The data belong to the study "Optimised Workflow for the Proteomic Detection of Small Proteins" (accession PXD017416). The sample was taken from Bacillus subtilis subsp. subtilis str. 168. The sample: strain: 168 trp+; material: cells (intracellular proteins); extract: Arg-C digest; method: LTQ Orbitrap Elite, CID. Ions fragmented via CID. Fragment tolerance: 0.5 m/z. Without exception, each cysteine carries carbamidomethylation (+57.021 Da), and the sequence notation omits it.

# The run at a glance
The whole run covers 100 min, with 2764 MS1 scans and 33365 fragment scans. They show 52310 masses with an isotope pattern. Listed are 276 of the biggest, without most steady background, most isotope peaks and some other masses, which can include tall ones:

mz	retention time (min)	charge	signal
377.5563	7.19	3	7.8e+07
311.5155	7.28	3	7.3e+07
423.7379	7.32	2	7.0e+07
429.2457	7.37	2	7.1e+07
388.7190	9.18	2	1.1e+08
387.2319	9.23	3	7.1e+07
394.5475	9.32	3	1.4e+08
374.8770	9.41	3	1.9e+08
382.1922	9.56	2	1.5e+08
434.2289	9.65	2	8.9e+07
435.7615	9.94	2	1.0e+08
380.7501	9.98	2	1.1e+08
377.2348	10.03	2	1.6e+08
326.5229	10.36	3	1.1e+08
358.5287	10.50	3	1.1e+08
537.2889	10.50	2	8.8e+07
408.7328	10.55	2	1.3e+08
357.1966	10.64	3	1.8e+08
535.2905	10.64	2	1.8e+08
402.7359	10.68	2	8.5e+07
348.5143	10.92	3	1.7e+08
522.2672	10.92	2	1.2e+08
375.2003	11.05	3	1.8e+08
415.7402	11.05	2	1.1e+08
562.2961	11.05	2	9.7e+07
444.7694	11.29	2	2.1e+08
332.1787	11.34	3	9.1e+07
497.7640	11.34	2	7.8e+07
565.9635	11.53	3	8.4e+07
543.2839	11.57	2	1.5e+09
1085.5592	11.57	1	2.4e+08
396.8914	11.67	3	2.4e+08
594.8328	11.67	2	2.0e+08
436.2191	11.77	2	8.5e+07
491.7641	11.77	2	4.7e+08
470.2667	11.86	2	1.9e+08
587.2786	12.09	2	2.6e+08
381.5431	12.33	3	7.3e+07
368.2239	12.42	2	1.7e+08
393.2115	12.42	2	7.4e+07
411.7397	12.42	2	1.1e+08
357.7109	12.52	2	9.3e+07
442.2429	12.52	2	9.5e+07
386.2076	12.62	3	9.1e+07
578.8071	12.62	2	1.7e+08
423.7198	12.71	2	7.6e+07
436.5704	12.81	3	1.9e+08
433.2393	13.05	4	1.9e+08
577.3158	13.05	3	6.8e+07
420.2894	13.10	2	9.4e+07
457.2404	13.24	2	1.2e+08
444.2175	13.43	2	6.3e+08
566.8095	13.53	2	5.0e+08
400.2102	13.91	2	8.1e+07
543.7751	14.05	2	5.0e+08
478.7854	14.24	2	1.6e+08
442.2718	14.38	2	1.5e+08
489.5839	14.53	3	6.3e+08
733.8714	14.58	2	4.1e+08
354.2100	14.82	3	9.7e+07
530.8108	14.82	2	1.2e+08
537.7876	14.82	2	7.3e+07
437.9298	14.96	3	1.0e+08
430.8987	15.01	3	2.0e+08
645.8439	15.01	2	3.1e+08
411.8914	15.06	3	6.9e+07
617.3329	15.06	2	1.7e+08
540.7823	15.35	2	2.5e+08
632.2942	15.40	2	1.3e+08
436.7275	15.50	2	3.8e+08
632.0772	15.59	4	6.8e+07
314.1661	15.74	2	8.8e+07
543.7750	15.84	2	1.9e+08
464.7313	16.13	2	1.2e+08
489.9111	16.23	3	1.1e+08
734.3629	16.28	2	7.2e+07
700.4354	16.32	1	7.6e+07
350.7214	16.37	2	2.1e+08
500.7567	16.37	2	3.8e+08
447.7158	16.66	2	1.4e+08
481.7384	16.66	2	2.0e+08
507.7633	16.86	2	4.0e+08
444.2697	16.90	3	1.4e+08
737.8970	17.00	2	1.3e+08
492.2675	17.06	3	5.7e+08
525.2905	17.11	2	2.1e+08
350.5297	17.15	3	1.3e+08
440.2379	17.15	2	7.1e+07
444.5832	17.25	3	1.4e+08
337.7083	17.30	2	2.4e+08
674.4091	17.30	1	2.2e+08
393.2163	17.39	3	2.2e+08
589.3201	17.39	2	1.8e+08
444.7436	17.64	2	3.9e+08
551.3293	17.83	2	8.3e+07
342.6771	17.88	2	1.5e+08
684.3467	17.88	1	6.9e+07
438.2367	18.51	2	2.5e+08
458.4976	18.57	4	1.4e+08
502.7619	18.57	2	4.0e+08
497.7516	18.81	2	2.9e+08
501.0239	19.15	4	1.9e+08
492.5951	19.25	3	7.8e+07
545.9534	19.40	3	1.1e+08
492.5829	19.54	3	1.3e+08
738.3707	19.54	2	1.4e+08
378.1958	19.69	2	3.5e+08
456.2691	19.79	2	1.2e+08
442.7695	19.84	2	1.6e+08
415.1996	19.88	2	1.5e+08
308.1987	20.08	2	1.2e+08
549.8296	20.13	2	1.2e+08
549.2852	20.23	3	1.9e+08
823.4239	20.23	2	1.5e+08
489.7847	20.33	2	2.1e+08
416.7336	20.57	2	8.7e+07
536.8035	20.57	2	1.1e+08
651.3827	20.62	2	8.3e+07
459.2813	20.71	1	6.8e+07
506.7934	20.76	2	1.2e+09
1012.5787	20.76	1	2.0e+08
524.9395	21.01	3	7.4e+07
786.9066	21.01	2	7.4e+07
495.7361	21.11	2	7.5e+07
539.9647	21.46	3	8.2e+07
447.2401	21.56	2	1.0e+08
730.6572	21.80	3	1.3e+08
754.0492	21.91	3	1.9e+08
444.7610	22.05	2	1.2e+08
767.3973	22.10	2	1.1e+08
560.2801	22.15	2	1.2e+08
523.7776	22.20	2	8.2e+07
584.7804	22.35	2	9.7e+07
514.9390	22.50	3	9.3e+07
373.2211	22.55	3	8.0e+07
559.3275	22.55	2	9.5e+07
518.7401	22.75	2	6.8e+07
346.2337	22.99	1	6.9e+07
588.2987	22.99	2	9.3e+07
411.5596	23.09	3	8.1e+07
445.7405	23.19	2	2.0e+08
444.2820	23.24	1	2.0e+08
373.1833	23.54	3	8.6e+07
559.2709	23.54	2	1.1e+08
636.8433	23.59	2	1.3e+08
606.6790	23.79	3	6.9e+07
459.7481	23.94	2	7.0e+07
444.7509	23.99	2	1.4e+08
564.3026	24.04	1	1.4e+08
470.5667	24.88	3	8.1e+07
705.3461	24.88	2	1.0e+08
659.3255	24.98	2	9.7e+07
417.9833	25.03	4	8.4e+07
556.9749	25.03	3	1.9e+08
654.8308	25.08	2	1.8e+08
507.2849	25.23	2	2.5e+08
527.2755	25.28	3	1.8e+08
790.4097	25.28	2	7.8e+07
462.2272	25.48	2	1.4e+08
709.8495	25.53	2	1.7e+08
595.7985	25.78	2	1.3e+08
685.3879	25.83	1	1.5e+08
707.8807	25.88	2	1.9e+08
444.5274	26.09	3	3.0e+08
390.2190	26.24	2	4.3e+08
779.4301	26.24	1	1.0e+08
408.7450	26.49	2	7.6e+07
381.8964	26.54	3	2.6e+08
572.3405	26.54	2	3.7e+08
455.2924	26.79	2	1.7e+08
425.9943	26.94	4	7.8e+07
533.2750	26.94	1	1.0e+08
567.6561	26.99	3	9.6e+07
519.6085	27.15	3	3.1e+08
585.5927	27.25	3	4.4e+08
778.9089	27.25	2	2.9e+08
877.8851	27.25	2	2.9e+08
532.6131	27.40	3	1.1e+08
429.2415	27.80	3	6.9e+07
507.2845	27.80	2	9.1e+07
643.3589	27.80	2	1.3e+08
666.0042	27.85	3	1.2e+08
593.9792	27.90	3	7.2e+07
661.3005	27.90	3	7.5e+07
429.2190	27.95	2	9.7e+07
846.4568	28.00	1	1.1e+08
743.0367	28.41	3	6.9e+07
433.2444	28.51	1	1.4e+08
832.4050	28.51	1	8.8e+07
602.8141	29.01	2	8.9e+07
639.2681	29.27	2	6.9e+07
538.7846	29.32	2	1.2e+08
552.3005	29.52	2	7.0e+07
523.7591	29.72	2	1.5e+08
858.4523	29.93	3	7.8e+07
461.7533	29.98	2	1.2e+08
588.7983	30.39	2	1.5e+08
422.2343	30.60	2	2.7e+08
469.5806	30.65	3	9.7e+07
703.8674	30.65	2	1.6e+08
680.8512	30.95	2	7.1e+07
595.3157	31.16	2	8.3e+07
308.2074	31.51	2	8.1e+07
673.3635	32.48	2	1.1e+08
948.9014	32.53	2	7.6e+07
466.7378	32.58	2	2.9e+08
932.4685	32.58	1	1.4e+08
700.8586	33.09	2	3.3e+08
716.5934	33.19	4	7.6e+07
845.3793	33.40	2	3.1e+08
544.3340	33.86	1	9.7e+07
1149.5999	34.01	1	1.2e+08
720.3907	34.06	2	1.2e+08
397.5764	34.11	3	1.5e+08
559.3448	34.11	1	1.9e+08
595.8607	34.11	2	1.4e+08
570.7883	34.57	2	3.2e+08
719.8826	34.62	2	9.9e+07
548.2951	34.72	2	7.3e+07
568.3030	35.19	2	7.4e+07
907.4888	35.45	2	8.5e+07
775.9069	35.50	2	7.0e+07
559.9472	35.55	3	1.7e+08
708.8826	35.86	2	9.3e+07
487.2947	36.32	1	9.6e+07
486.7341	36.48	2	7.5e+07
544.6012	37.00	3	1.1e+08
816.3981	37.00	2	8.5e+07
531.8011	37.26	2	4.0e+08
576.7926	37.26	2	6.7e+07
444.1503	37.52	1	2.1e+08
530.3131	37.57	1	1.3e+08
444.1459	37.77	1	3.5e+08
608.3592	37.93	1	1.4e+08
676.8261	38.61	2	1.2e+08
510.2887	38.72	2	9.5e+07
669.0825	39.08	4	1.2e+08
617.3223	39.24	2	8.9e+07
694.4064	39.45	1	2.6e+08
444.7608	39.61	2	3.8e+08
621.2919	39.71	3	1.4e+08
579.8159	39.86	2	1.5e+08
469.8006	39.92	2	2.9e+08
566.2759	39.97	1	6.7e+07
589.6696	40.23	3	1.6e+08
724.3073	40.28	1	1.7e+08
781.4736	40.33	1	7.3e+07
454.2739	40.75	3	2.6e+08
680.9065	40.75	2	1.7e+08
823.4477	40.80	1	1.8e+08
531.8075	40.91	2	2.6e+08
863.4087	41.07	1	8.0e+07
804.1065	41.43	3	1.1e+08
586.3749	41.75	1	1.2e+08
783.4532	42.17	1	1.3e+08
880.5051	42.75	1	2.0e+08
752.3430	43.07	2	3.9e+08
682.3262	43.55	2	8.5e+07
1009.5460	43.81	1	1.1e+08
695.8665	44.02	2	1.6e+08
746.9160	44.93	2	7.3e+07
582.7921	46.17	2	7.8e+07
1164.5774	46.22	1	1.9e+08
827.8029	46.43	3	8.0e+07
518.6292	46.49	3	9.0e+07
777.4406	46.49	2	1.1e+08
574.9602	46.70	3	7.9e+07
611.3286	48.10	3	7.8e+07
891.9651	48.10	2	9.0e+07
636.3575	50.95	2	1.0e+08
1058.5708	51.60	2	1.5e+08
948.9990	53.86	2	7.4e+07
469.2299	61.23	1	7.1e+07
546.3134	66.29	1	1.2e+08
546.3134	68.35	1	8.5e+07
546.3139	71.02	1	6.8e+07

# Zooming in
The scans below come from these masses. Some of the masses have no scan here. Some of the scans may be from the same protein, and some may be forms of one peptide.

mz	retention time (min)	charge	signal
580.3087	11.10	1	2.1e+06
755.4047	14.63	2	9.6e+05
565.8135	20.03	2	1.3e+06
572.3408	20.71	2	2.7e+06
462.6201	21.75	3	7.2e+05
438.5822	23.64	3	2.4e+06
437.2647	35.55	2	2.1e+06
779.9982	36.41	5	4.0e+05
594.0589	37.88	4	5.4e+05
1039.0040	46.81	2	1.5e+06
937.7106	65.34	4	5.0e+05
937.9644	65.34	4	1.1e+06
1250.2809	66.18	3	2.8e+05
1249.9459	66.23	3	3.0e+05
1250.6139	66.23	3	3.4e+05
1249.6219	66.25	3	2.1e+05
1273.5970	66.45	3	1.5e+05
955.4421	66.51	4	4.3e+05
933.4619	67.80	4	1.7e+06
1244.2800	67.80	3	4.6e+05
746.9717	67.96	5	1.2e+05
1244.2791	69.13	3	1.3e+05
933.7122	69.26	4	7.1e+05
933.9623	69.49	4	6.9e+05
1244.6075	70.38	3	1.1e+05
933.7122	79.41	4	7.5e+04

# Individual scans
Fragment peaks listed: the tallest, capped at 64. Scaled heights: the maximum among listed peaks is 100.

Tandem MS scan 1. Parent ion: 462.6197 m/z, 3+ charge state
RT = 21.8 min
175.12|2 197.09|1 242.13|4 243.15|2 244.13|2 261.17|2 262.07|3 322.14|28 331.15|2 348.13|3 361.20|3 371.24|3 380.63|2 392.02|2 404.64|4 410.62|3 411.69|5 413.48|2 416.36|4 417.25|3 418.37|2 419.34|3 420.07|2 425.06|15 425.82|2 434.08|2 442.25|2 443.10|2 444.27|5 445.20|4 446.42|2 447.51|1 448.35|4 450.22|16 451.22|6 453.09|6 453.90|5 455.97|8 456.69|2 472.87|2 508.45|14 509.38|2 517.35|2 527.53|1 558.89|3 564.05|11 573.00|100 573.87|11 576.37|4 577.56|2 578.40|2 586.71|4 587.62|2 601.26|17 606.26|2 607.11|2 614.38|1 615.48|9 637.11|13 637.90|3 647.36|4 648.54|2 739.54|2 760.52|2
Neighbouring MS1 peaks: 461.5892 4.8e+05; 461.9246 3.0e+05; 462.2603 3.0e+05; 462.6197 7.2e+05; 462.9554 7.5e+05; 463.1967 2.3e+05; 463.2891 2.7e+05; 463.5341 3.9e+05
Fragment annotation: 262.07 y2 +SR, 361.20 y3 +V, 576.37 y5 +SK, 647.36 y6 +A, 416.36 y8 2+ +AL, 472.87 y9 2+ +L, 508.45 y10 2+ +A, 573.00 y11 2+ +E, 637.11 y12 2+ +K, 242.13 b2 +IK, 371.24 b3 +E, 564.05 y11-H2O 2+, 425.06 y12 3+ or b4-NH3, 648.54 y6 13C
ID: IKEALALASKVSR - 0.99

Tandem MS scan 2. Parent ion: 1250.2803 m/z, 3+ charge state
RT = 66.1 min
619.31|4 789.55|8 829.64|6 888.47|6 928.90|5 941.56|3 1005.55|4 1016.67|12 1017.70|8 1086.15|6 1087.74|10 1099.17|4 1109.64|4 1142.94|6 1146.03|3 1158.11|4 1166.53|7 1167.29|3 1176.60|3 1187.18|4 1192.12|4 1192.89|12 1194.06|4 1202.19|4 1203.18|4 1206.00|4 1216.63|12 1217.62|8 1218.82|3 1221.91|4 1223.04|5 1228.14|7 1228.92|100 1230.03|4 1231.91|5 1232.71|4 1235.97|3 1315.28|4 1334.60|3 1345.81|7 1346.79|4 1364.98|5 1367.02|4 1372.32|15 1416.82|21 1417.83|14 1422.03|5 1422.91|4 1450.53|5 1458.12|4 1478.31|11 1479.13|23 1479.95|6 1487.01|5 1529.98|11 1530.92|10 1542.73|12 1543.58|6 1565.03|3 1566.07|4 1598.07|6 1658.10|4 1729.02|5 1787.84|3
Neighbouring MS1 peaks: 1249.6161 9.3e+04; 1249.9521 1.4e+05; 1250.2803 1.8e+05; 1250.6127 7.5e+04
Fragment annotation: 789.55 y7, 1016.67 y10 +GAV, 1087.74 y11 +A, 1216.63 y12 +E, 1345.81 y13 +E, 1416.82 y14 +A, 1529.98 y15 +I, 829.64 y16 2+ +K, 1729.02 y17 +A, 1192.89 y23 2+, 1372.32 y26 2+ +IMD, 1450.53 y28 2+ +GV, 1479.13 y29 2+ +G, 1542.73 y30 2+ +K, 1005.55 b10, 1202.19 b23 2+, 1017.70 y10 13C, 1217.62 y12 13C, 1417.83 y14 13C, 1530.92 y15 13C
ID: GM[Oxidation]AEMQKGGVIMDVIN[Deamidated]AEQAKIAEEAGAVAVMALER with an M+1 precursor - 0.80; or GM[Oxidation]AEMQKGGVIMDVINAEQ[Deamidated]AKIAEEAGAVAVMALER with an M+1 precursor - 0.10

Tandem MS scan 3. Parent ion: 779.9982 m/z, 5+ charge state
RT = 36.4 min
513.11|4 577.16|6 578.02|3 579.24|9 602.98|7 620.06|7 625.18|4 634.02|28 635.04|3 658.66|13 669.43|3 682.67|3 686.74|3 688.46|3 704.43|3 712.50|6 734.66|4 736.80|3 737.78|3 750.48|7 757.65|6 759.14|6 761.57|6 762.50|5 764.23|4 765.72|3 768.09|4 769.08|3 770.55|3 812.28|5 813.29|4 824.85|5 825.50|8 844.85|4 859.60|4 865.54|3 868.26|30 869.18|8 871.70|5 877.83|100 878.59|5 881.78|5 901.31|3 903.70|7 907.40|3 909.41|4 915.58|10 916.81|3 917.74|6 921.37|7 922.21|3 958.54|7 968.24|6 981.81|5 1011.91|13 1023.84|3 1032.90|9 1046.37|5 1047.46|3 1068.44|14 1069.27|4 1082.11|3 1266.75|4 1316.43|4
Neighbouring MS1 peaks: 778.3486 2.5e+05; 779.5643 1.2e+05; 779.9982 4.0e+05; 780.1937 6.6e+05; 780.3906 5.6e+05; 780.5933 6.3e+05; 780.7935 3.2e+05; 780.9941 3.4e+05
Fragment annotation: 669.43 y5, 868.26 y14 2+, 1032.90 y17 2+ +EEA, 1068.44 y18 2+ +A, 877.83 y23 3+, 915.58 y24 3+ +L, 1011.91 y26 3+ +CE, 1266.75 b11, 634.02 b11 2+
ID: LTHKGEVVCELPVDALAEEAPVYHKPSQEPAYYR - 0.90

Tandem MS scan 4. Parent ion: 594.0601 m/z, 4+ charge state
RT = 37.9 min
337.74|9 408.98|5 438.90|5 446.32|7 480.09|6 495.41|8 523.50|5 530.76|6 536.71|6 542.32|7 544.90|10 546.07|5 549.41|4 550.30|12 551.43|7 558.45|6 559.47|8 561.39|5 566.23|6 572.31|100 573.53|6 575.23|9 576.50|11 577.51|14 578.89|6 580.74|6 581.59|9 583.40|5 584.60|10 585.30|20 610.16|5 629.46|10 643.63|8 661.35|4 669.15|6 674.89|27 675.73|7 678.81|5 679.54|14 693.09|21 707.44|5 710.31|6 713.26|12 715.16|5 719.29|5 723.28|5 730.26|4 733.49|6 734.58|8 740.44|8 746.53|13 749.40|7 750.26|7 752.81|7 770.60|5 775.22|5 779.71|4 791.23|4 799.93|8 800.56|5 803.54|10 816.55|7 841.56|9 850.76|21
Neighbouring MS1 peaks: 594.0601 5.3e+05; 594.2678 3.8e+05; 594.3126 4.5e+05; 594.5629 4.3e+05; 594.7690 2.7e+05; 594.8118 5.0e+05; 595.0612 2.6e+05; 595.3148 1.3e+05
Fragment annotation: 679.54 y6, 816.55 y7 +H, 643.63 y11 2+, 693.09 y12 2+ +V, 850.76 y15 2+ +TTL, 674.89 y18 3+ +HGK, 713.26 y19 3+ +D, 337.74 b6 2+, 544.90 b10 2+, 841.56 y15-H2O 2+
ID: HVDHGKTTLVDQLLHQAGTFR - 0.99

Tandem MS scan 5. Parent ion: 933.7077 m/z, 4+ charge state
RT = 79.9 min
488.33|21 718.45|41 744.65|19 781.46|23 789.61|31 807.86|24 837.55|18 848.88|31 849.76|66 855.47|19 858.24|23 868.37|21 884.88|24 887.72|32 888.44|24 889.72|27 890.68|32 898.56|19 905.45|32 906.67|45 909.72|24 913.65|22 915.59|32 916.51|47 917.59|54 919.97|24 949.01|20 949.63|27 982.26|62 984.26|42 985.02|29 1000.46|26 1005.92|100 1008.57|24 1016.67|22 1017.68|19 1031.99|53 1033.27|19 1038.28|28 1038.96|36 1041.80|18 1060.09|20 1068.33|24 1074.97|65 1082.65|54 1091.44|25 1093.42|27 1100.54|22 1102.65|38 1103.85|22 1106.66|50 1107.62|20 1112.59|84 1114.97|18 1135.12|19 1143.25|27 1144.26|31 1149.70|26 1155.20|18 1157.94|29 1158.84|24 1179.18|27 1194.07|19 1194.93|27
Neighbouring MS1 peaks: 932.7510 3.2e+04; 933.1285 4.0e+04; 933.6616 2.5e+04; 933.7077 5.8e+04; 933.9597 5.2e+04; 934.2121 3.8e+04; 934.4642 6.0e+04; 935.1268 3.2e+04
Fragment annotation: 488.33 y4, 718.45 y6 +VM, 789.61 y7 +A, 888.44 y8 +V, 1016.67 y10 +GA, 1143.25 y22 2+, 915.59 y26 3+, 890.68 b9, 1102.65 b11 +VI, 1038.28 b20 2+, 1194.07 b23 2+ +KIA, 982.26 b29 3+, 1005.92 b30 3+ +A, 1038.96 b31 3+ +V, 1082.65 b32 3+ +M
ID: GMAEMQKGGVIMDVINAEQ[Deamidated]AKIAEEAGAVAVMALER - 0.30; or GMAEMQKGGVIMDVIN[Deamidated]AEQAKIAEEAGAVAVMALER - 0.25; or GMAEMQ[Deamidated]KGGVIMDVINAEQAKIAEEAGAVAVMALER - 0.10; or GMAEMQKGGVIMDVINAEQAKIAEEAGAVAVMALER with an M+1 precursor - 0.10

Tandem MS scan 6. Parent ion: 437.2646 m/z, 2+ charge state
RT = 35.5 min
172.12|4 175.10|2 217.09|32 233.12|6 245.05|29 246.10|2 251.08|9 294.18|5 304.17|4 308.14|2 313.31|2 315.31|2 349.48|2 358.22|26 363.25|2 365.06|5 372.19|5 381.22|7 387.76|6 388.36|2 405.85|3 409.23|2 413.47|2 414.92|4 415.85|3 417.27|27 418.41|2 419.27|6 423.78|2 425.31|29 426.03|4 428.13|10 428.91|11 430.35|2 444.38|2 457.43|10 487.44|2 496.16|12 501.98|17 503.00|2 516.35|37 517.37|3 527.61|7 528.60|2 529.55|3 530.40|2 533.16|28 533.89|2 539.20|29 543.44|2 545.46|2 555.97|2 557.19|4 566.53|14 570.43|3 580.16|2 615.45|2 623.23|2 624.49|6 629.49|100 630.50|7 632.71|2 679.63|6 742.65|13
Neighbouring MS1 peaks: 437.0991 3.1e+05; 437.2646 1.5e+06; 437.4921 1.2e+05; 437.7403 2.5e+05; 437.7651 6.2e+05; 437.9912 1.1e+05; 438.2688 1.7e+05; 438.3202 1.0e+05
Fragment annotation: 175.10 y1 +R, 304.17 y2 +E, 417.27 y3 +I, 516.35 y4 +V, 629.49 y5 +L, 742.65 y6 +L, 245.05 b2 +ML, 358.22 b3 +L, 457.43 b4 +V, 570.43 b5 +I, 217.09 a2, 428.13 precursor-H2O 2+, 418.41 y3 13C, 517.37 y4 13C, 630.50 y5 13C
ID: MLLVIER - 0.99

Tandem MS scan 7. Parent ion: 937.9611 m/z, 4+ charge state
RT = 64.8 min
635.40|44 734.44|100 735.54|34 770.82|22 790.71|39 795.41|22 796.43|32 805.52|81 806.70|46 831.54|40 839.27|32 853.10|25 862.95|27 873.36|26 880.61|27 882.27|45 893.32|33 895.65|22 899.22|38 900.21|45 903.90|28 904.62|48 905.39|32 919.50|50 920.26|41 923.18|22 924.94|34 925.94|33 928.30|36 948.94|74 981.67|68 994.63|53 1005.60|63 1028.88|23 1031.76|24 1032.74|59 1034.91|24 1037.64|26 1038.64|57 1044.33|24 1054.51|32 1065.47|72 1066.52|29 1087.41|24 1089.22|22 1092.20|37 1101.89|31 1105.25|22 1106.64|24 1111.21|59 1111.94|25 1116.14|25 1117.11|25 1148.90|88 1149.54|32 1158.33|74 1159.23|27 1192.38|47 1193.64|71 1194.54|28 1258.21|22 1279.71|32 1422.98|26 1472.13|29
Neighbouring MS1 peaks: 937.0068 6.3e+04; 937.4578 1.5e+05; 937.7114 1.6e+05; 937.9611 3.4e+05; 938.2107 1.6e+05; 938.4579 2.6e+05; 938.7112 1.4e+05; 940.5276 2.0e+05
Fragment annotation: 635.40 y5, 734.44 y6 +V, 805.52 y7 +A, 904.62 y8 +V, 1032.74 y10 +GA, 1101.89 b21 2+, 1158.33 b22 2+ +I, 1193.64 b23 2+ +A, 796.43 b23 3+, 1472.13 b29 2+, 1005.60 b30 3+ +A, 1087.41 b32 3+ +VM[Oxidation], 1111.21 b33 3+ +A, 735.54 y6 13C, 806.70 y7 13C
ID: GMAEMQKGGVIMDVINAEQAKIAEEAGAVAVM[Oxidation]ALER with an M+2 precursor - 0.35; or GMAEMQKGGVIMDVIN[Deamidated]AEQAKIAEEAGAVAVM[Oxidation]ALER with an M+1 precursor - 0.30; or GMAEMQKGGVIMDVINAEQ[Deamidated]AKIAEEAGAVAVM[Oxidation]ALER with an M+1 precursor - 0.20
Either deamidation, or the instrument picked a heavier isotope.

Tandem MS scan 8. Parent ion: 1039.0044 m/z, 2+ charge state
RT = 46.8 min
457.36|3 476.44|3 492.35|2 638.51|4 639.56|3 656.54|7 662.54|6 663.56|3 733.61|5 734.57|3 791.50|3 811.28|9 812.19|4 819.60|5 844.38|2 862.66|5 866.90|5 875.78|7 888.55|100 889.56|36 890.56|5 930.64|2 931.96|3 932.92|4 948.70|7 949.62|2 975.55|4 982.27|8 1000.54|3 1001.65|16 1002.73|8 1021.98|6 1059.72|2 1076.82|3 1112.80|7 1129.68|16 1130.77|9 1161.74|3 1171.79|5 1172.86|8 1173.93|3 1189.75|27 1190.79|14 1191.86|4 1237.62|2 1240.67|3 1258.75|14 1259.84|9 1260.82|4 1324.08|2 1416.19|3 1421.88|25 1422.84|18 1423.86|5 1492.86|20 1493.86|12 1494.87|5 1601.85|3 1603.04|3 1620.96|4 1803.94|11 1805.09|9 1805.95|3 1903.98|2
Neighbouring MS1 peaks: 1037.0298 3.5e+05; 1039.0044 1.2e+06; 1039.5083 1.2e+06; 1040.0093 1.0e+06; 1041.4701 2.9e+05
Fragment annotation: 476.44 y4, 662.54 y5 +W, 791.50 y6 +E, 888.55 y7 +P, 1001.65 y8 +I, 1129.68 y9 +Q, 1258.75 y10 +E, 1421.88 y11 +Y, 1492.86 y12 +A, 1620.96 y13 +K, 811.28 y13 2+, 875.78 y14 2+ +E, 457.36 b4, 656.54 b6 +KA, 819.60 b7 +Y, 948.70 b8 +E, 1189.75 b10 +QI, 1601.85 b13 +PEW, 1803.94 b15 +SD, 1240.67 y10-H2O, 638.51 b6-H2O, 930.64 b8-H2O, 1059.72 b9-NH3, 1171.79 b10-H2O, 1172.86 b10-NH3, 1161.74 a10, 663.56 y5 13C, 889.56 y7 13C, 949.62 b8 13C, 1002.73 y8 13C, 1130.77 y9 13C, 1173.93 b10-NH3 13C, 1190.79 b10 13C, 1259.84 y10 13C, 1422.84 y11 13C, 1493.86 y12 13C, 1805.09 b15 13C
ID: DVIEKAYEQIPEWSDVR - 0.99

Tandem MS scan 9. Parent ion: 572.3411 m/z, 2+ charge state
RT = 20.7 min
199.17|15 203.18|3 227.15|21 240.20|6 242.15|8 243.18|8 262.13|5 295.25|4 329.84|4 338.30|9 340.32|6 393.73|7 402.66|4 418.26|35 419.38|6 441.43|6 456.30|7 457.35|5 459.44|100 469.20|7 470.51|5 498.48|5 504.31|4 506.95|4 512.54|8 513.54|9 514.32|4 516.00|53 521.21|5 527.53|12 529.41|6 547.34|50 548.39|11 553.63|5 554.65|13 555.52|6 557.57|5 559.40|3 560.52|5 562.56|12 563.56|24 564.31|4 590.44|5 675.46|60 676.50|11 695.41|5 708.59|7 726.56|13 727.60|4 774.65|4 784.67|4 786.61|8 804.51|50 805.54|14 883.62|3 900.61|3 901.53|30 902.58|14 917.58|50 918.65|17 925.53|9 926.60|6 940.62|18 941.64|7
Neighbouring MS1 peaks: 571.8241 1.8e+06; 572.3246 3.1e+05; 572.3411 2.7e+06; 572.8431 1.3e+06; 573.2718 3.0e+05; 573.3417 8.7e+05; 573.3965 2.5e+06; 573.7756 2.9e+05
Fragment annotation: 262.13 y2 +SR, 418.26 y4 +GV, 547.34 y5 +E, 675.46 y6 +K, 338.30 y6 2+, 804.51 y7 +E, 917.58 y8 +L, 459.44 y8 2+, 516.00 y9 2+ +L, 227.15 b2 +LL, 340.32 b3 +L, 726.56 b6 +EKE, 529.41 y5-H2O, 900.61 y8-NH3, 708.59 b6-H2O, 199.17 a2, 441.43 a4, 563.56 precursor-H2O 2+, 419.38 y4 13C, 548.39 y5 13C, 676.50 y6 13C, 727.60 b6 13C, 805.54 y7 13C, 918.65 y8 13C
ID: LLLEKEGVSR - 0.99

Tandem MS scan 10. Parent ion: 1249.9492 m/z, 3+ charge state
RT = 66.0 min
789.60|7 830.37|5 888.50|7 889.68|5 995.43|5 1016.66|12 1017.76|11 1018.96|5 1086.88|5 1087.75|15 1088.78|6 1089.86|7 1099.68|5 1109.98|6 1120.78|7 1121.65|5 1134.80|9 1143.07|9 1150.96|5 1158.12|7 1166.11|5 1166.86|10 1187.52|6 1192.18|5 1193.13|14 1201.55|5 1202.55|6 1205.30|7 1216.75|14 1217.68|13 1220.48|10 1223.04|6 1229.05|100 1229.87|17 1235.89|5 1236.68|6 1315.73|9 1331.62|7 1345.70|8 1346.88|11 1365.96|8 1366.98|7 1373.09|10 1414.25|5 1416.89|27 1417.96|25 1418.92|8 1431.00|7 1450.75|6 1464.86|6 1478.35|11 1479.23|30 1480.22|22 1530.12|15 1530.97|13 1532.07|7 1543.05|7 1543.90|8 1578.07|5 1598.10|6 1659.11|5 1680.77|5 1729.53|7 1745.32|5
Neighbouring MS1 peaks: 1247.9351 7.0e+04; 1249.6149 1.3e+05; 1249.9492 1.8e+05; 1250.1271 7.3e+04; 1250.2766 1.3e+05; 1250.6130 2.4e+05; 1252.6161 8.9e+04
Fragment annotation: 789.60 y7, 1016.66 y10 +GAV, 1087.75 y11 +A, 1216.75 y12 +E, 1345.70 y13 +E, 1416.89 y14 +A, 1086.88 y21 2+, 1315.73 y25 2+, 1479.23 y29 2+, 1543.05 y30 2+ +K, 1166.86 b22 2+, 1431.00 b28 2+, 1143.07 y22 2+ or b34-H2O 3+, 1088.78 y11 13C, 1217.68 y12 13C, 1417.96 y14 13C
ID: GMAEM[Oxidation]QKGGVIMDVINAEQ[Deamidated]AKIAEEAGAVAVMALER - 0.25; or GMAEM[Oxidation]QKGGVIMDVIN[Deamidated]AEQAKIAEEAGAVAVMALER - 0.15; or GMAEM[Oxidation]Q[Deamidated]KGGVIMDVINAEQAKIAEEAGAVAVMALER - 0.15; or GMAEM[Oxidation]QKGGVIMDVINAEQAKIAEEAGAVAVMALER with an M+1 precursor - 0.10

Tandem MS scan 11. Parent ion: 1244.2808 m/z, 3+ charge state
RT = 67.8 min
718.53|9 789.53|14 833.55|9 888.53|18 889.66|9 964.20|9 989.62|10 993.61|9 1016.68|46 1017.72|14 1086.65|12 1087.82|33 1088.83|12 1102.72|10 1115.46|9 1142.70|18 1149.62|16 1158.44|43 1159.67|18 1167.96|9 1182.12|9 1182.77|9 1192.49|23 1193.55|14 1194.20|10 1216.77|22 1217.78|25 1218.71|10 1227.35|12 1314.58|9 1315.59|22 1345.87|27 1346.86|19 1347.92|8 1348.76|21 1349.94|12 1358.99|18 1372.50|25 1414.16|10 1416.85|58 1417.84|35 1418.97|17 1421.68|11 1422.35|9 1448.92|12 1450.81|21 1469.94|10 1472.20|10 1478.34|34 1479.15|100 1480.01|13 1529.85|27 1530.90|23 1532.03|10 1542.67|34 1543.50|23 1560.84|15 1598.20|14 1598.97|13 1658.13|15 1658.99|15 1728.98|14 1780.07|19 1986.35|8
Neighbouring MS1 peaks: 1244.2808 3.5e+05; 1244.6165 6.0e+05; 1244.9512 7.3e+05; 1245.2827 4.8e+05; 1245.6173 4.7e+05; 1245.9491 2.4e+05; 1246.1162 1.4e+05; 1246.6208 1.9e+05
Fragment annotation: 718.53 y6, 789.53 y7 +A, 888.53 y8 +V, 1016.68 y10 +GA, 1087.82 y11 +A, 1216.77 y12 +E, 1345.87 y13 +E, 1416.85 y14 +A, 1529.85 y15 +I, 1728.98 y17 +AK, 1986.35 y19 +EQ, 1142.70 y22 2+ +INA, 1192.49 y23 2+ +V, 1315.59 y25 2+ +MD, 1421.68 y27 2+ +VI, 1478.34 y29 2+ +GG, 1542.67 y30 2+ +K, 833.55 b8, 989.62 b10 +GV, 1102.72 b11 +I, 1348.76 b13 +MD, 1560.84 b15 +VI, 1158.44 b22 2+, 1422.35 b28 2+, 1472.20 b29 2+ +V, 1658.13 y16 or b33 2+, 889.66 y8 13C, 1017.72 y10 13C, 1088.83 y11 13C, 1346.86 y13 13C, 1349.94 b13 13C, 1417.84 y14 13C, 1530.90 y15 13C
ID: GMAEMQKGGVIMDVINAEQAKIAEEAGAVAVMALER - 0.99

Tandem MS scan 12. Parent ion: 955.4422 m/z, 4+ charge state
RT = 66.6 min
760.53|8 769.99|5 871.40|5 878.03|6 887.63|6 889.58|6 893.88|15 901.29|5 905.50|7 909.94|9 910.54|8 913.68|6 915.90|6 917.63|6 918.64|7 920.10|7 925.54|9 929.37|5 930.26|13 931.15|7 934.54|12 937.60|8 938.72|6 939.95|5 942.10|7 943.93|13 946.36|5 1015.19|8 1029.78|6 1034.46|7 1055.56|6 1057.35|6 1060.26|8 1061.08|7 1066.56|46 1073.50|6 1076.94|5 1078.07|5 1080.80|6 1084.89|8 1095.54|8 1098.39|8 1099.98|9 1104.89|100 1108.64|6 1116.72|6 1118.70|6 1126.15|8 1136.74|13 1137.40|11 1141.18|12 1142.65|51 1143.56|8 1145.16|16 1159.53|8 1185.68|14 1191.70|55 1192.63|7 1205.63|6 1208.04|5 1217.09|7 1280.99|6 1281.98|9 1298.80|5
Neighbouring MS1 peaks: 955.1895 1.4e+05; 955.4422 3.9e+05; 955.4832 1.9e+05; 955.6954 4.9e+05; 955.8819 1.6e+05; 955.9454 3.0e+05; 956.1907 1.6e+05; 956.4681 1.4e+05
Fragment annotation: 1159.53 y9, 934.54 y15 2+, 1066.56 y27 3+, 1142.65 y29 3+ +ID, 1191.70 y30 3+ +F, 1095.54 b10, 1104.89 b19 2+ or y28 3+
ID: VFFIDGSN[Deamidated]DVNTYIHDLEKQPILIEWEEDHDS - 0.15; or VFFIDGSNDVNTYIHDLEKQPILIEWEEDHDS with an M+1 precursor - 0.05; or VFFIDGSNDVN[Deamidated]TYIHDLEKQPILIEWEEDHDS - 0.05
Either deamidation, or the instrument picked a heavier isotope.

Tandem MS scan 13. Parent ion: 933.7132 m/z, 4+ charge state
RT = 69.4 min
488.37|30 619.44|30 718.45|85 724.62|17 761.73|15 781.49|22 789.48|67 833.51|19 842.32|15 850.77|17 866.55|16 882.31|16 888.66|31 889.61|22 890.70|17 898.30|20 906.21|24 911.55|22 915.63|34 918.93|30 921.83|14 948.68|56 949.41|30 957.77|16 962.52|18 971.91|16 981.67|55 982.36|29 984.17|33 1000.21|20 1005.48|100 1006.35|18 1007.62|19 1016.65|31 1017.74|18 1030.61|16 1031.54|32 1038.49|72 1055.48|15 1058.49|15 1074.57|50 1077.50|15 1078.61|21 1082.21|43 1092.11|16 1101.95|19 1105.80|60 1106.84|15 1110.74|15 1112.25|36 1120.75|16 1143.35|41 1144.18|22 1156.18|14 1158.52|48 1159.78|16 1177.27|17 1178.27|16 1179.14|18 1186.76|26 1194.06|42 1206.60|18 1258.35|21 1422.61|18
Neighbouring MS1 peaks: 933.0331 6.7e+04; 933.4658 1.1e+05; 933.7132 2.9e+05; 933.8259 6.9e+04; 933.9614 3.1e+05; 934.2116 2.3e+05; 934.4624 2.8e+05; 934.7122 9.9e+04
Fragment annotation: 488.37 y4, 619.44 y5 +M, 718.45 y6 +V, 789.48 y7 +A, 888.66 y8 +V, 1016.65 y10 +GA, 1143.35 y22 2+, 833.51 b8, 724.62 b14 2+, 1194.06 b23 2+, 1158.52 b22 2+ or y33 3+, 889.61 y8 13C, 1017.74 y10 13C
ID: GMAEMQKGGVIMDVIN[Deamidated]AEQAKIAEEAGAVAVMALER - 0.30; or GMAEMQ[Deamidated]KGGVIMDVINAEQAKIAEEAGAVAVMALER - 0.25; or GMAEMQKGGVIMDVINAEQ[Deamidated]AKIAEEAGAVAVMALER - 0.20
These differ only in where the modification sits.

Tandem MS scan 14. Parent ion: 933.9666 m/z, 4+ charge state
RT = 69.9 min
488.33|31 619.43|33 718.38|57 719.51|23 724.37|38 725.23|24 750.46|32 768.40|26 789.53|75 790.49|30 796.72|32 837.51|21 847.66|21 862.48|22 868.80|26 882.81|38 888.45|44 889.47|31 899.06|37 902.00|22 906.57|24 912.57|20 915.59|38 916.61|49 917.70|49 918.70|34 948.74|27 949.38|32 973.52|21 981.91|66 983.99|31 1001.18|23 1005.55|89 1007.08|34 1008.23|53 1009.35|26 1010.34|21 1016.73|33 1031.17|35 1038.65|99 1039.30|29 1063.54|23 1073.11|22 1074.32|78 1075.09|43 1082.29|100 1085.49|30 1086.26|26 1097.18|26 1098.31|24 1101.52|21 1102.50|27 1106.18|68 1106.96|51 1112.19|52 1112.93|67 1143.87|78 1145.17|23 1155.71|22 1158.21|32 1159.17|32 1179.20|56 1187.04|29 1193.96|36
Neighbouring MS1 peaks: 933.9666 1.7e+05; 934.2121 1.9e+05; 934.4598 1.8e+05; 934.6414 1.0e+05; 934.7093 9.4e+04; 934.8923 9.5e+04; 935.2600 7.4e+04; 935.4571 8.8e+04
Fragment annotation: 488.33 y4, 619.43 y5 +M, 718.38 y6 +V, 789.53 y7 +A, 888.45 y8 +V, 1016.73 y10 +GA, 1102.50 b11, 1101.52 b21 2+, 1193.96 b23 2+ +IA, 948.74 b28 3+, 724.37 b14 2+ or y21 3+, 1158.21 b22 2+ or y33 3+, 719.51 y6 13C, 790.49 y7 13C, 889.47 y8 13C
ID: GMAEMQKGGVIMDVINAEQAKIAEEAGAVAVMALER with an M+2 precursor - 0.80; or GMAEMQKGGVIMDVIN[Deamidated]AEQAKIAEEAGAVAVMALER with an M+1 precursor - 0.05
Either deamidation, or the instrument picked a heavier isotope.

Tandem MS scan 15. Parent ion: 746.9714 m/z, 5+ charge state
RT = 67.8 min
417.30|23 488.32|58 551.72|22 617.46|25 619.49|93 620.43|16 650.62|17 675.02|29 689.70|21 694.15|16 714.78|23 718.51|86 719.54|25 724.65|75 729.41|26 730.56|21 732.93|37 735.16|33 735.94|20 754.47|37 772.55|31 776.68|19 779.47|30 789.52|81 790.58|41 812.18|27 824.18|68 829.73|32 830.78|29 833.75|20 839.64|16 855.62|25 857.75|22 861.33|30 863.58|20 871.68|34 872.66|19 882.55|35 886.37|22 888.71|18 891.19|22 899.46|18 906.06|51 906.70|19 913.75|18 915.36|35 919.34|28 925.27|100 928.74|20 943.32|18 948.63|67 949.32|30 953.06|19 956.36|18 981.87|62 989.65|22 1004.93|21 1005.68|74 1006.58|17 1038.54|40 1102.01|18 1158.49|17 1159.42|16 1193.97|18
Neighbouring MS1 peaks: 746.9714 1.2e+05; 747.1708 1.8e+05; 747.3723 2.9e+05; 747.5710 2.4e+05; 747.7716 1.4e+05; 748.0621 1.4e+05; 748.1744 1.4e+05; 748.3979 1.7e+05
The same neutral mass as scan 11, in a different charge state and at about the same time. The peaks in common include that scan's b10, y6, y7 and y8.
Fragment annotation: 417.30 y3 +LER, 488.32 y4 +A, 619.49 y5 +M, 718.51 y6 +V, 789.52 y7 +A, 888.71 y8 +V, 829.73 y16 2+, 989.65 b10, 617.46 b12 2+ +IM, 675.02 b13 2+ +D, 1102.01 b21 2+, 735.16 b21 3+, 1193.97 b23 2+ +IA, 882.55 b25 3+ +EE, 906.06 b26 3+ +A, 981.87 b29 3+ +GAV, 1038.54 b31 3+ +AV, 724.65 b14 2+ or y21 3+, 620.43 y5 13C, 719.54 y6 13C, 790.58 y7 13C
ID: GMAEMQKGGVIMDVINAEQAKIAEEAGAVAVMALER - 0.99

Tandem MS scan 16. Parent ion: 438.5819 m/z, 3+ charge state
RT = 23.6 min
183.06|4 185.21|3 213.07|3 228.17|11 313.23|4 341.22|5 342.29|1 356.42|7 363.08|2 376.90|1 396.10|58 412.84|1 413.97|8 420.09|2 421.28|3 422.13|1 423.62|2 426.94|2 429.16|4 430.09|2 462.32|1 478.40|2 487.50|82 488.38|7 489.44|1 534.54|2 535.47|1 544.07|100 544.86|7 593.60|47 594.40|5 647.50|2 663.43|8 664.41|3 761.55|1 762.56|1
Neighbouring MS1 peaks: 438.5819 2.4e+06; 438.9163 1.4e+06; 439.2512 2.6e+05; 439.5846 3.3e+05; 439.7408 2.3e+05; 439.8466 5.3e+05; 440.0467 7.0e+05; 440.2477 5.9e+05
Fragment annotation: 356.42 y6 2+, 487.50 y8 2+ +FD, 544.07 y9 2+ +L, 363.08 y9 3+, 593.60 y10 2+ +V, 396.10 y10 3+, 228.17 b3 +GAV, 341.22 b4 +L, 313.23 a4
ID: GAVLFDIHTGKR - 0.99

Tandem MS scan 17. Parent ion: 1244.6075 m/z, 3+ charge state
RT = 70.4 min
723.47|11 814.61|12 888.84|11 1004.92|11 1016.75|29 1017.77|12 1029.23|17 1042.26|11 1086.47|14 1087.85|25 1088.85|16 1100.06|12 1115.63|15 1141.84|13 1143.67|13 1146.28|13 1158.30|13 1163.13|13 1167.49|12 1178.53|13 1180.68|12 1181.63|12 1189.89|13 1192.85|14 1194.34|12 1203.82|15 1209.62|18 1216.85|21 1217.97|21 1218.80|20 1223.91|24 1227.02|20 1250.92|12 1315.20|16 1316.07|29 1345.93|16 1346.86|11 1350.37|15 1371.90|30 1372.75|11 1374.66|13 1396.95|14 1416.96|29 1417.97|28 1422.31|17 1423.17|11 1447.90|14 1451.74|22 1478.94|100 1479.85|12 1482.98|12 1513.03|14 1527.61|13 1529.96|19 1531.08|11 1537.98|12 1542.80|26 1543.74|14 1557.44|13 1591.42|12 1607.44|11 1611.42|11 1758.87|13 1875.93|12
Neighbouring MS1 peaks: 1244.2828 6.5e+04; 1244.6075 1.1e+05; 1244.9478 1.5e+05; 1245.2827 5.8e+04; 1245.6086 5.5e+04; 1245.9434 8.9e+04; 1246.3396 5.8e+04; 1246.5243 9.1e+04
Against scan 11, this peptide measures about 0.98 Da heavier. Recurring here: scan 11's y10, y11, y12, y13, y14, y15, y23 2+ and y25 2+.
Fragment annotation: 888.84 y8, 1016.75 y10 +GA, 1087.85 y11 +A, 1216.85 y12 +E, 1345.93 y13 +E, 1416.96 y14 +A, 1529.96 y15 +I, 1192.85 y23 2+, 1316.07 y25 2+ +MD, 1371.90 y26 2+ +I, 1478.94 y29 2+ +GGV, 1447.90 b14, 1194.34 b23 2+, 1557.44 b31 2+, 1017.77 y10 13C, 1088.85 y11 13C, 1346.86 y13 13C, 1417.97 y14 13C, 1531.08 y15 13C
ID: GMAEMQKGGVIMDVIN[Deamidated]AEQAKIAEEAGAVAVMALER - 0.65; or GMAEMQKGGVIMDVINAEQ[Deamidated]AKIAEEAGAVAVMALER - 0.10
These differ only in where the modification sits.

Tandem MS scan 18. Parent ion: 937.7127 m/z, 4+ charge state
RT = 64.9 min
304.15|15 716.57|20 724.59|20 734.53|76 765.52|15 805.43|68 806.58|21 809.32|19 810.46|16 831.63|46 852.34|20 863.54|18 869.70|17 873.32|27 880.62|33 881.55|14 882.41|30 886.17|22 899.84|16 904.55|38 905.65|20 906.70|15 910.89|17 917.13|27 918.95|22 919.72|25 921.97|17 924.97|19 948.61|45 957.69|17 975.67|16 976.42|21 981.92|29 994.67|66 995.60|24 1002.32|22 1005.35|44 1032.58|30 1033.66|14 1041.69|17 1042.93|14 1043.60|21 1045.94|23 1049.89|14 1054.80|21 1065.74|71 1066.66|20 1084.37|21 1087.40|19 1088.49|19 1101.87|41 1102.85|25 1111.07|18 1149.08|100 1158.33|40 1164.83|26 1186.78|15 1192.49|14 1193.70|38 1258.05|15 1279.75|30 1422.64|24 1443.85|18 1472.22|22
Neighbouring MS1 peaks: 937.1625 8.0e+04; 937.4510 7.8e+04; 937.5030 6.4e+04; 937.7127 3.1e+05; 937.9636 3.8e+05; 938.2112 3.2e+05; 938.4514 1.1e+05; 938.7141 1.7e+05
Fragment annotation: 304.15 y2 +ER, 734.53 y6, 805.43 y7 +A, 904.55 y8 +V, 975.67 y9 +A, 1032.58 y10 +G, 724.59 b14 2+, 1101.87 b21 2+, 1422.64 b28 2+, 1472.22 b29 2+ +V, 1149.08 b34 3+, 806.58 y7 13C, 905.65 y8 13C, 1033.66 y10 13C
ID: GMAEMQKGGVIMDVIN[Deamidated]AEQAKIAEEAGAVAVM[Oxidation]ALER - 0.65; or GMAEMQKGGVIMDVINAEQ[Deamidated]AKIAEEAGAVAVM[Oxidation]ALER - 0.10; or GMAEMQKGGVIMDVINAEQAKIAEEAGAVAVM[Oxidation]ALER with an M+1 precursor - 0.05
Either deamidation, or the instrument picked a heavier isotope.

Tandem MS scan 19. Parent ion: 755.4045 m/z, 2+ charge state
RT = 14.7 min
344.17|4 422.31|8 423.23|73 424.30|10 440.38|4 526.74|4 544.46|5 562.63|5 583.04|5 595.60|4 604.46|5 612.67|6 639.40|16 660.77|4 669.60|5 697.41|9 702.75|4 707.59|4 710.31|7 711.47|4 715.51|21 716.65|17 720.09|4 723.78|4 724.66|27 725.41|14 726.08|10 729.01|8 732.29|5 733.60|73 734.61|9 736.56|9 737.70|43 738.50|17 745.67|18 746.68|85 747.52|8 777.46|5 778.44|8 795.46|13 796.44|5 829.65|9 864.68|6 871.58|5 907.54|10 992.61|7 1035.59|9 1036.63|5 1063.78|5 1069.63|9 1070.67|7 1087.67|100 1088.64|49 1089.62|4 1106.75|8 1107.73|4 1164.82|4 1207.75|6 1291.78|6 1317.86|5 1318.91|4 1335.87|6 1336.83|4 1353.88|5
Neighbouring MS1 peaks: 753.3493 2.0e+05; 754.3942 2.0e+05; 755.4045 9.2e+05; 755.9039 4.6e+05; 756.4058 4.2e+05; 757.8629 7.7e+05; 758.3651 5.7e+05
Fragment annotation: 423.23 y3 +FTR, 639.40 y5 +TD, 795.46 y6 +R, 669.60 y11 2+, 720.09 y12 2+ +T, 715.51 b7, 871.58 b8 +R, 1087.67 b10 +TD, 1335.87 b12 +FT, 777.46 y6-H2O, 778.44 y6-NH3, 907.54 y7-NH3, 1035.59 y8-NH3, 1207.75 y10-NH3, 440.38 b5-H2O, 697.41 b7-H2O, 1069.63 b10-H2O, 1317.86 b12-H2O, 746.68 precursor-H2O 2+, 424.30 y3 13C, 796.44 y6 13C, 1036.63 y8-NH3 13C, 1088.64 b10 13C, 1318.91 b12-H2O 13C, 1336.83 b12 13C
ID: ATLTAKERTDFTR - 0.99

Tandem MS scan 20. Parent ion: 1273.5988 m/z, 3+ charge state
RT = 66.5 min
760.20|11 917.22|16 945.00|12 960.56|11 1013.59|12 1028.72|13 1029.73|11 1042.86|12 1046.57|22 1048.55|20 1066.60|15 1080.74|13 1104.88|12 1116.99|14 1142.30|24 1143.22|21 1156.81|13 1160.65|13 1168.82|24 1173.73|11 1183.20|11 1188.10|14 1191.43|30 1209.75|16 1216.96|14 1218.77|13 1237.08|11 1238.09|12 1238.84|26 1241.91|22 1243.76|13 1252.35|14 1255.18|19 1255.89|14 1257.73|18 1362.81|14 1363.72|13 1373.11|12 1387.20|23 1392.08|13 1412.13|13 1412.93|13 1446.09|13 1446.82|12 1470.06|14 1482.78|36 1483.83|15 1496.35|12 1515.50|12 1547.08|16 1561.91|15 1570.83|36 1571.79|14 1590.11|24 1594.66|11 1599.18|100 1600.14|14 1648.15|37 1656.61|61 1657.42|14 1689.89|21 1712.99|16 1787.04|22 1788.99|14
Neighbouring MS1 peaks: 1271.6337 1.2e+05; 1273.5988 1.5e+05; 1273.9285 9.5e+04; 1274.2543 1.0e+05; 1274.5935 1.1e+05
Fragment annotation: 1046.57 y8, 1482.78 y12, 1048.55 y17 2+, 1173.73 y19 2+ +IH, 1255.18 y20 2+ +Y, 1362.81 y22 2+ +NT, 1470.06 y24 2+ +DV, 1570.83 y26 2+ +SN[Deamidated], 1599.18 y27 2+ +G, 1656.61 y28 2+ +D, 1787.04 y30 2+ +FI, 1209.75 b11, 1387.20 b24 2+, 1648.15 y28-H2O 2+, 1483.83 y12 13C
ID: VFFIDGSN[Deamidated]DVNTYIHDLEKQPILIEWEEDHDS - 0.55; or VFFIDGSNDVN[Deamidated]TYIHDLEKQPILIEWEEDHDS - 0.30
These differ only in where the modification sits.

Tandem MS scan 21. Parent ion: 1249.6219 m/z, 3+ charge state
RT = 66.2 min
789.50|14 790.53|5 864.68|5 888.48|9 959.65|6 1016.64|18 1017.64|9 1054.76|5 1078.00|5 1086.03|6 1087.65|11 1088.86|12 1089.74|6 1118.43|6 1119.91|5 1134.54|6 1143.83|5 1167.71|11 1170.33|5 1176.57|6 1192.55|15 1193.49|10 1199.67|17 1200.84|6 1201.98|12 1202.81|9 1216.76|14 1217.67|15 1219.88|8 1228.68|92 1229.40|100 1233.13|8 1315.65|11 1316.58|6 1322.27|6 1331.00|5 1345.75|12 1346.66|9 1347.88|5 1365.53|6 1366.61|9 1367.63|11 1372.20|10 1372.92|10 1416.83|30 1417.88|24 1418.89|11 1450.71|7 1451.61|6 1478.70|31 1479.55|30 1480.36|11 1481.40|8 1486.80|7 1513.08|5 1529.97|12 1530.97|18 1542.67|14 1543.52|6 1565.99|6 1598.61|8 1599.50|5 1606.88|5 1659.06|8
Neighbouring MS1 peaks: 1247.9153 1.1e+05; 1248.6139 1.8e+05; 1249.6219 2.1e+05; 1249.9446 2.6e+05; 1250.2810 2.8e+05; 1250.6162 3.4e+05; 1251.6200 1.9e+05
Fragment annotation: 789.50 y7, 959.65 y9 +AV, 1016.64 y10 +G, 1087.65 y11 +A, 1216.76 y12 +E, 1345.75 y13 +E, 1416.83 y14 +A, 1529.97 y15 +I, 1315.65 y25 2+, 1372.20 y26 2+ +I, 1478.70 y29 2+ +GGV, 1542.67 y30 2+ +K, 1201.98 b23 2+, 1366.61 b26 2+ +EEA, 1199.67 y12-NH3, 888.48 y8 or b9-H2O, 1192.55 y23 2+ or b23-H2O 2+, 790.53 y7 13C, 1017.64 y10 13C, 1200.84 y12-NH3 13C, 1417.88 y14 13C
ID: GMAEM[Oxidation]QKGGVIMDVINAEQAKIAEEAGAVAVMALER - 0.50; or GM[Oxidation]AEMQKGGVIMDVINAEQAKIAEEAGAVAVMALER - 0.40
These differ only in where the modification sits.

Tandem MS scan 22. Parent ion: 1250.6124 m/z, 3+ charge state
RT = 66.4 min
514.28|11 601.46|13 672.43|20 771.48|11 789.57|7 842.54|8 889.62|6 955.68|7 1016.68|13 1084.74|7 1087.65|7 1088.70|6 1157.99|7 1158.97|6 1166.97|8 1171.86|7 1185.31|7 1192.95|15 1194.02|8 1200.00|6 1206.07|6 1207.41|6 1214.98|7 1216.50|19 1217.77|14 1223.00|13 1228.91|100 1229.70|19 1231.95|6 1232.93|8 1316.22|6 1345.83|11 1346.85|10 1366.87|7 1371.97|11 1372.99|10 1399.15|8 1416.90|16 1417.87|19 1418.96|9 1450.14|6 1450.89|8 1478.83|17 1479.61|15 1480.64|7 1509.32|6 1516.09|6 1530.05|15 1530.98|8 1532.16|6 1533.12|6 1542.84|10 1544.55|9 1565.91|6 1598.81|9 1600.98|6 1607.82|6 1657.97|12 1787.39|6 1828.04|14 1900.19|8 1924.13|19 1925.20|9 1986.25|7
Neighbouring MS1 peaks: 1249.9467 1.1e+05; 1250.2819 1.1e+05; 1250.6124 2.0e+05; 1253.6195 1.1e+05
Fragment annotation: 789.57 y7, 1016.68 y10 +GAV, 1087.65 y11 +A, 1345.83 y13 +EE, 1416.90 y14 +A, 1530.05 y15 +I, 1657.97 y16 +K, 1986.25 y19 +EQA, 1192.95 y23 2+, 1478.83 y29 2+, 1542.84 y30 2+ +K, 1166.97 b22 2+, 1366.87 b26 2+, 1516.09 b30 2+, 1787.39 b35 2+, 601.46 y5-H2O, 771.48 y7-H2O, 889.62 b9-NH3, 1346.85 y13 13C, 1530.98 y15 13C
ID: GM[Oxidation]AEMQKGGVIMDVIN[Deamidated]AEQAKIAEEAGAVAVMALER with an M+2 precursor - 0.70; or GM[Oxidation]AEMQKGGVIMDVINAEQ[Deamidated]AKIAEEAGAVAVMALER with an M+2 precursor - 0.20

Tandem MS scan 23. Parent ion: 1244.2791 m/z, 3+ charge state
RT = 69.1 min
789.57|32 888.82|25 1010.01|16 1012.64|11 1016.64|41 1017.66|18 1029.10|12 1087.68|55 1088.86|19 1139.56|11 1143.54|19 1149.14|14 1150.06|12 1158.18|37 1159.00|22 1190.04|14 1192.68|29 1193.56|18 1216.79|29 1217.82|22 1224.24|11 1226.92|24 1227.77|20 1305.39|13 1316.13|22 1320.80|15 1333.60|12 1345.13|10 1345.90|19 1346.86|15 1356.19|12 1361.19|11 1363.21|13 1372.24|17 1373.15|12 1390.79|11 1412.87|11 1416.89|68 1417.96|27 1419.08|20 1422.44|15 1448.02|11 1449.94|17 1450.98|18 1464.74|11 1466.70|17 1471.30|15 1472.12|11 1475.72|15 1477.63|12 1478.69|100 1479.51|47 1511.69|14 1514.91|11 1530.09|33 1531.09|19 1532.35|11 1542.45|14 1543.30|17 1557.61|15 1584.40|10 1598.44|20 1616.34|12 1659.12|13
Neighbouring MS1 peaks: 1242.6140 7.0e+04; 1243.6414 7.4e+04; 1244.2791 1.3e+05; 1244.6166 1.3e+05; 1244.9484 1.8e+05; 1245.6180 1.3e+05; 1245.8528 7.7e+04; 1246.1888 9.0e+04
Same precursor as scan 11. Shared peaks include scan 11's y10, y11, y12, y13, y14, y15, y29 2+ and y30 2+.
Fragment annotation: 789.57 y7, 888.82 y8 +V, 1016.64 y10 +GA, 1087.68 y11 +A, 1216.79 y12 +E, 1345.90 y13 +E, 1416.89 y14 +A, 1530.09 y15 +I, 1449.94 y28 2+, 1478.69 y29 2+ +G, 1542.45 y30 2+ +K, 1448.02 b14, 1422.44 b28 2+, 1158.18 b22 2+ or y33 3+, 1017.66 y10 13C, 1088.86 y11 13C, 1217.82 y12 13C, 1346.86 y13 13C, 1417.96 y14 13C, 1531.09 y15 13C
ID: GMAEMQKGGVIMDVINAEQAKIAEEAGAVAVMALER - 0.90

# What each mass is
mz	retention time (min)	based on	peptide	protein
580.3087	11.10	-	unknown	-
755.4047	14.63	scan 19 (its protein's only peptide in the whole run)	ATLTAKERTDFTR	ctc (rests on one peptide)
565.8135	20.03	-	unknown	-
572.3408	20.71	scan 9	LLLEKEGVSR	bioW
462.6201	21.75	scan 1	IKEALALASKVSR	bioW
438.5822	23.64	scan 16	GAVLFDIHTGKR	bioW
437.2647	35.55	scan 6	MLLVIER	purL
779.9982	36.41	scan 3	LTHKGEVVCELPVDALAEEAPVYHKPSQEPAYYR	purL
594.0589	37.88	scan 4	HVDHGKTTLVDQLLHQAGTFR	bipA
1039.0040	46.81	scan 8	DVIEKAYEQIPEWSDVR	bioW
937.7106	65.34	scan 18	GMAEMQKGGVIMDVIN[Deamidated]AEQAKIAEEAGAVAVM[Oxidation]ALER (uncertain)	pdxS
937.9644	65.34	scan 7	GMAEMQKGGVIMDVINAEQAKIAEEAGAVAVM[Oxidation]ALER with an M+2 precursor (uncertain)	pdxS
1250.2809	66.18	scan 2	GM[Oxidation]AEMQKGGVIMDVIN[Deamidated]AEQAKIAEEAGAVAVMALER with an M+1 precursor (uncertain)	pdxS
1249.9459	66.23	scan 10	GMAEM[Oxidation]QKGGVIMDVINAEQ[Deamidated]AKIAEEAGAVAVMALER (only a guess)	pdxS, if the peptide is right
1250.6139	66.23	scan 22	GM[Oxidation]AEMQKGGVIMDVIN[Deamidated]AEQAKIAEEAGAVAVMALER with an M+2 precursor (uncertain)	pdxS
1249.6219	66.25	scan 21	GMAEM[Oxidation]QKGGVIMDVINAEQAKIAEEAGAVAVMALER (site uncertain)	pdxS
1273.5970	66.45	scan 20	VFFIDGSN[Deamidated]DVNTYIHDLEKQPILIEWEEDHDS (site uncertain)	bioW
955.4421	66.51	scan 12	VFFIDGSN[Deamidated]DVNTYIHDLEKQPILIEWEEDHDS (only a guess)	bioW, if the peptide is right
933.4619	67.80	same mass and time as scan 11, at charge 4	GMAEMQKGGVIMDVINAEQAKIAEEAGAVAVMALER	pdxS
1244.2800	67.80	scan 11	GMAEMQKGGVIMDVINAEQAKIAEEAGAVAVMALER	pdxS
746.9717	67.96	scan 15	GMAEMQKGGVIMDVINAEQAKIAEEAGAVAVMALER	pdxS
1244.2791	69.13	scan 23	GMAEMQKGGVIMDVINAEQAKIAEEAGAVAVMALER	pdxS
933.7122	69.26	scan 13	GMAEMQKGGVIMDVIN[Deamidated]AEQAKIAEEAGAVAVMALER (only a guess)	pdxS, if the peptide is right
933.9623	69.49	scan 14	GMAEMQKGGVIMDVINAEQAKIAEEAGAVAVMALER with an M+2 precursor (uncertain)	pdxS
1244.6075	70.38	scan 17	GMAEMQKGGVIMDVIN[Deamidated]AEQAKIAEEAGAVAVMALER (uncertain)	pdxS, if the peptide is right
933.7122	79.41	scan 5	GMAEMQKGGVIMDVINAEQ[Deamidated]AKIAEEAGAVAVMALER (only a guess)	pdxS, if the peptide is right

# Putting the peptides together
- Scans 1, 8, 9, 16 and 20: 5 peptides of 6-carboxyhexanoate--CoA ligase (bioW, P53559). These scans cover residues 97-135, 171-183 and 228-259 of its 259 residues. Scan 12 may belong here too.
- Scans 3 and 6: 2 peptides of Phosphoribosylformylglycinamidine synthase subunit PurL (purL, P12042). These scans cover residues 322-328 and 359-392 of its 742 residues.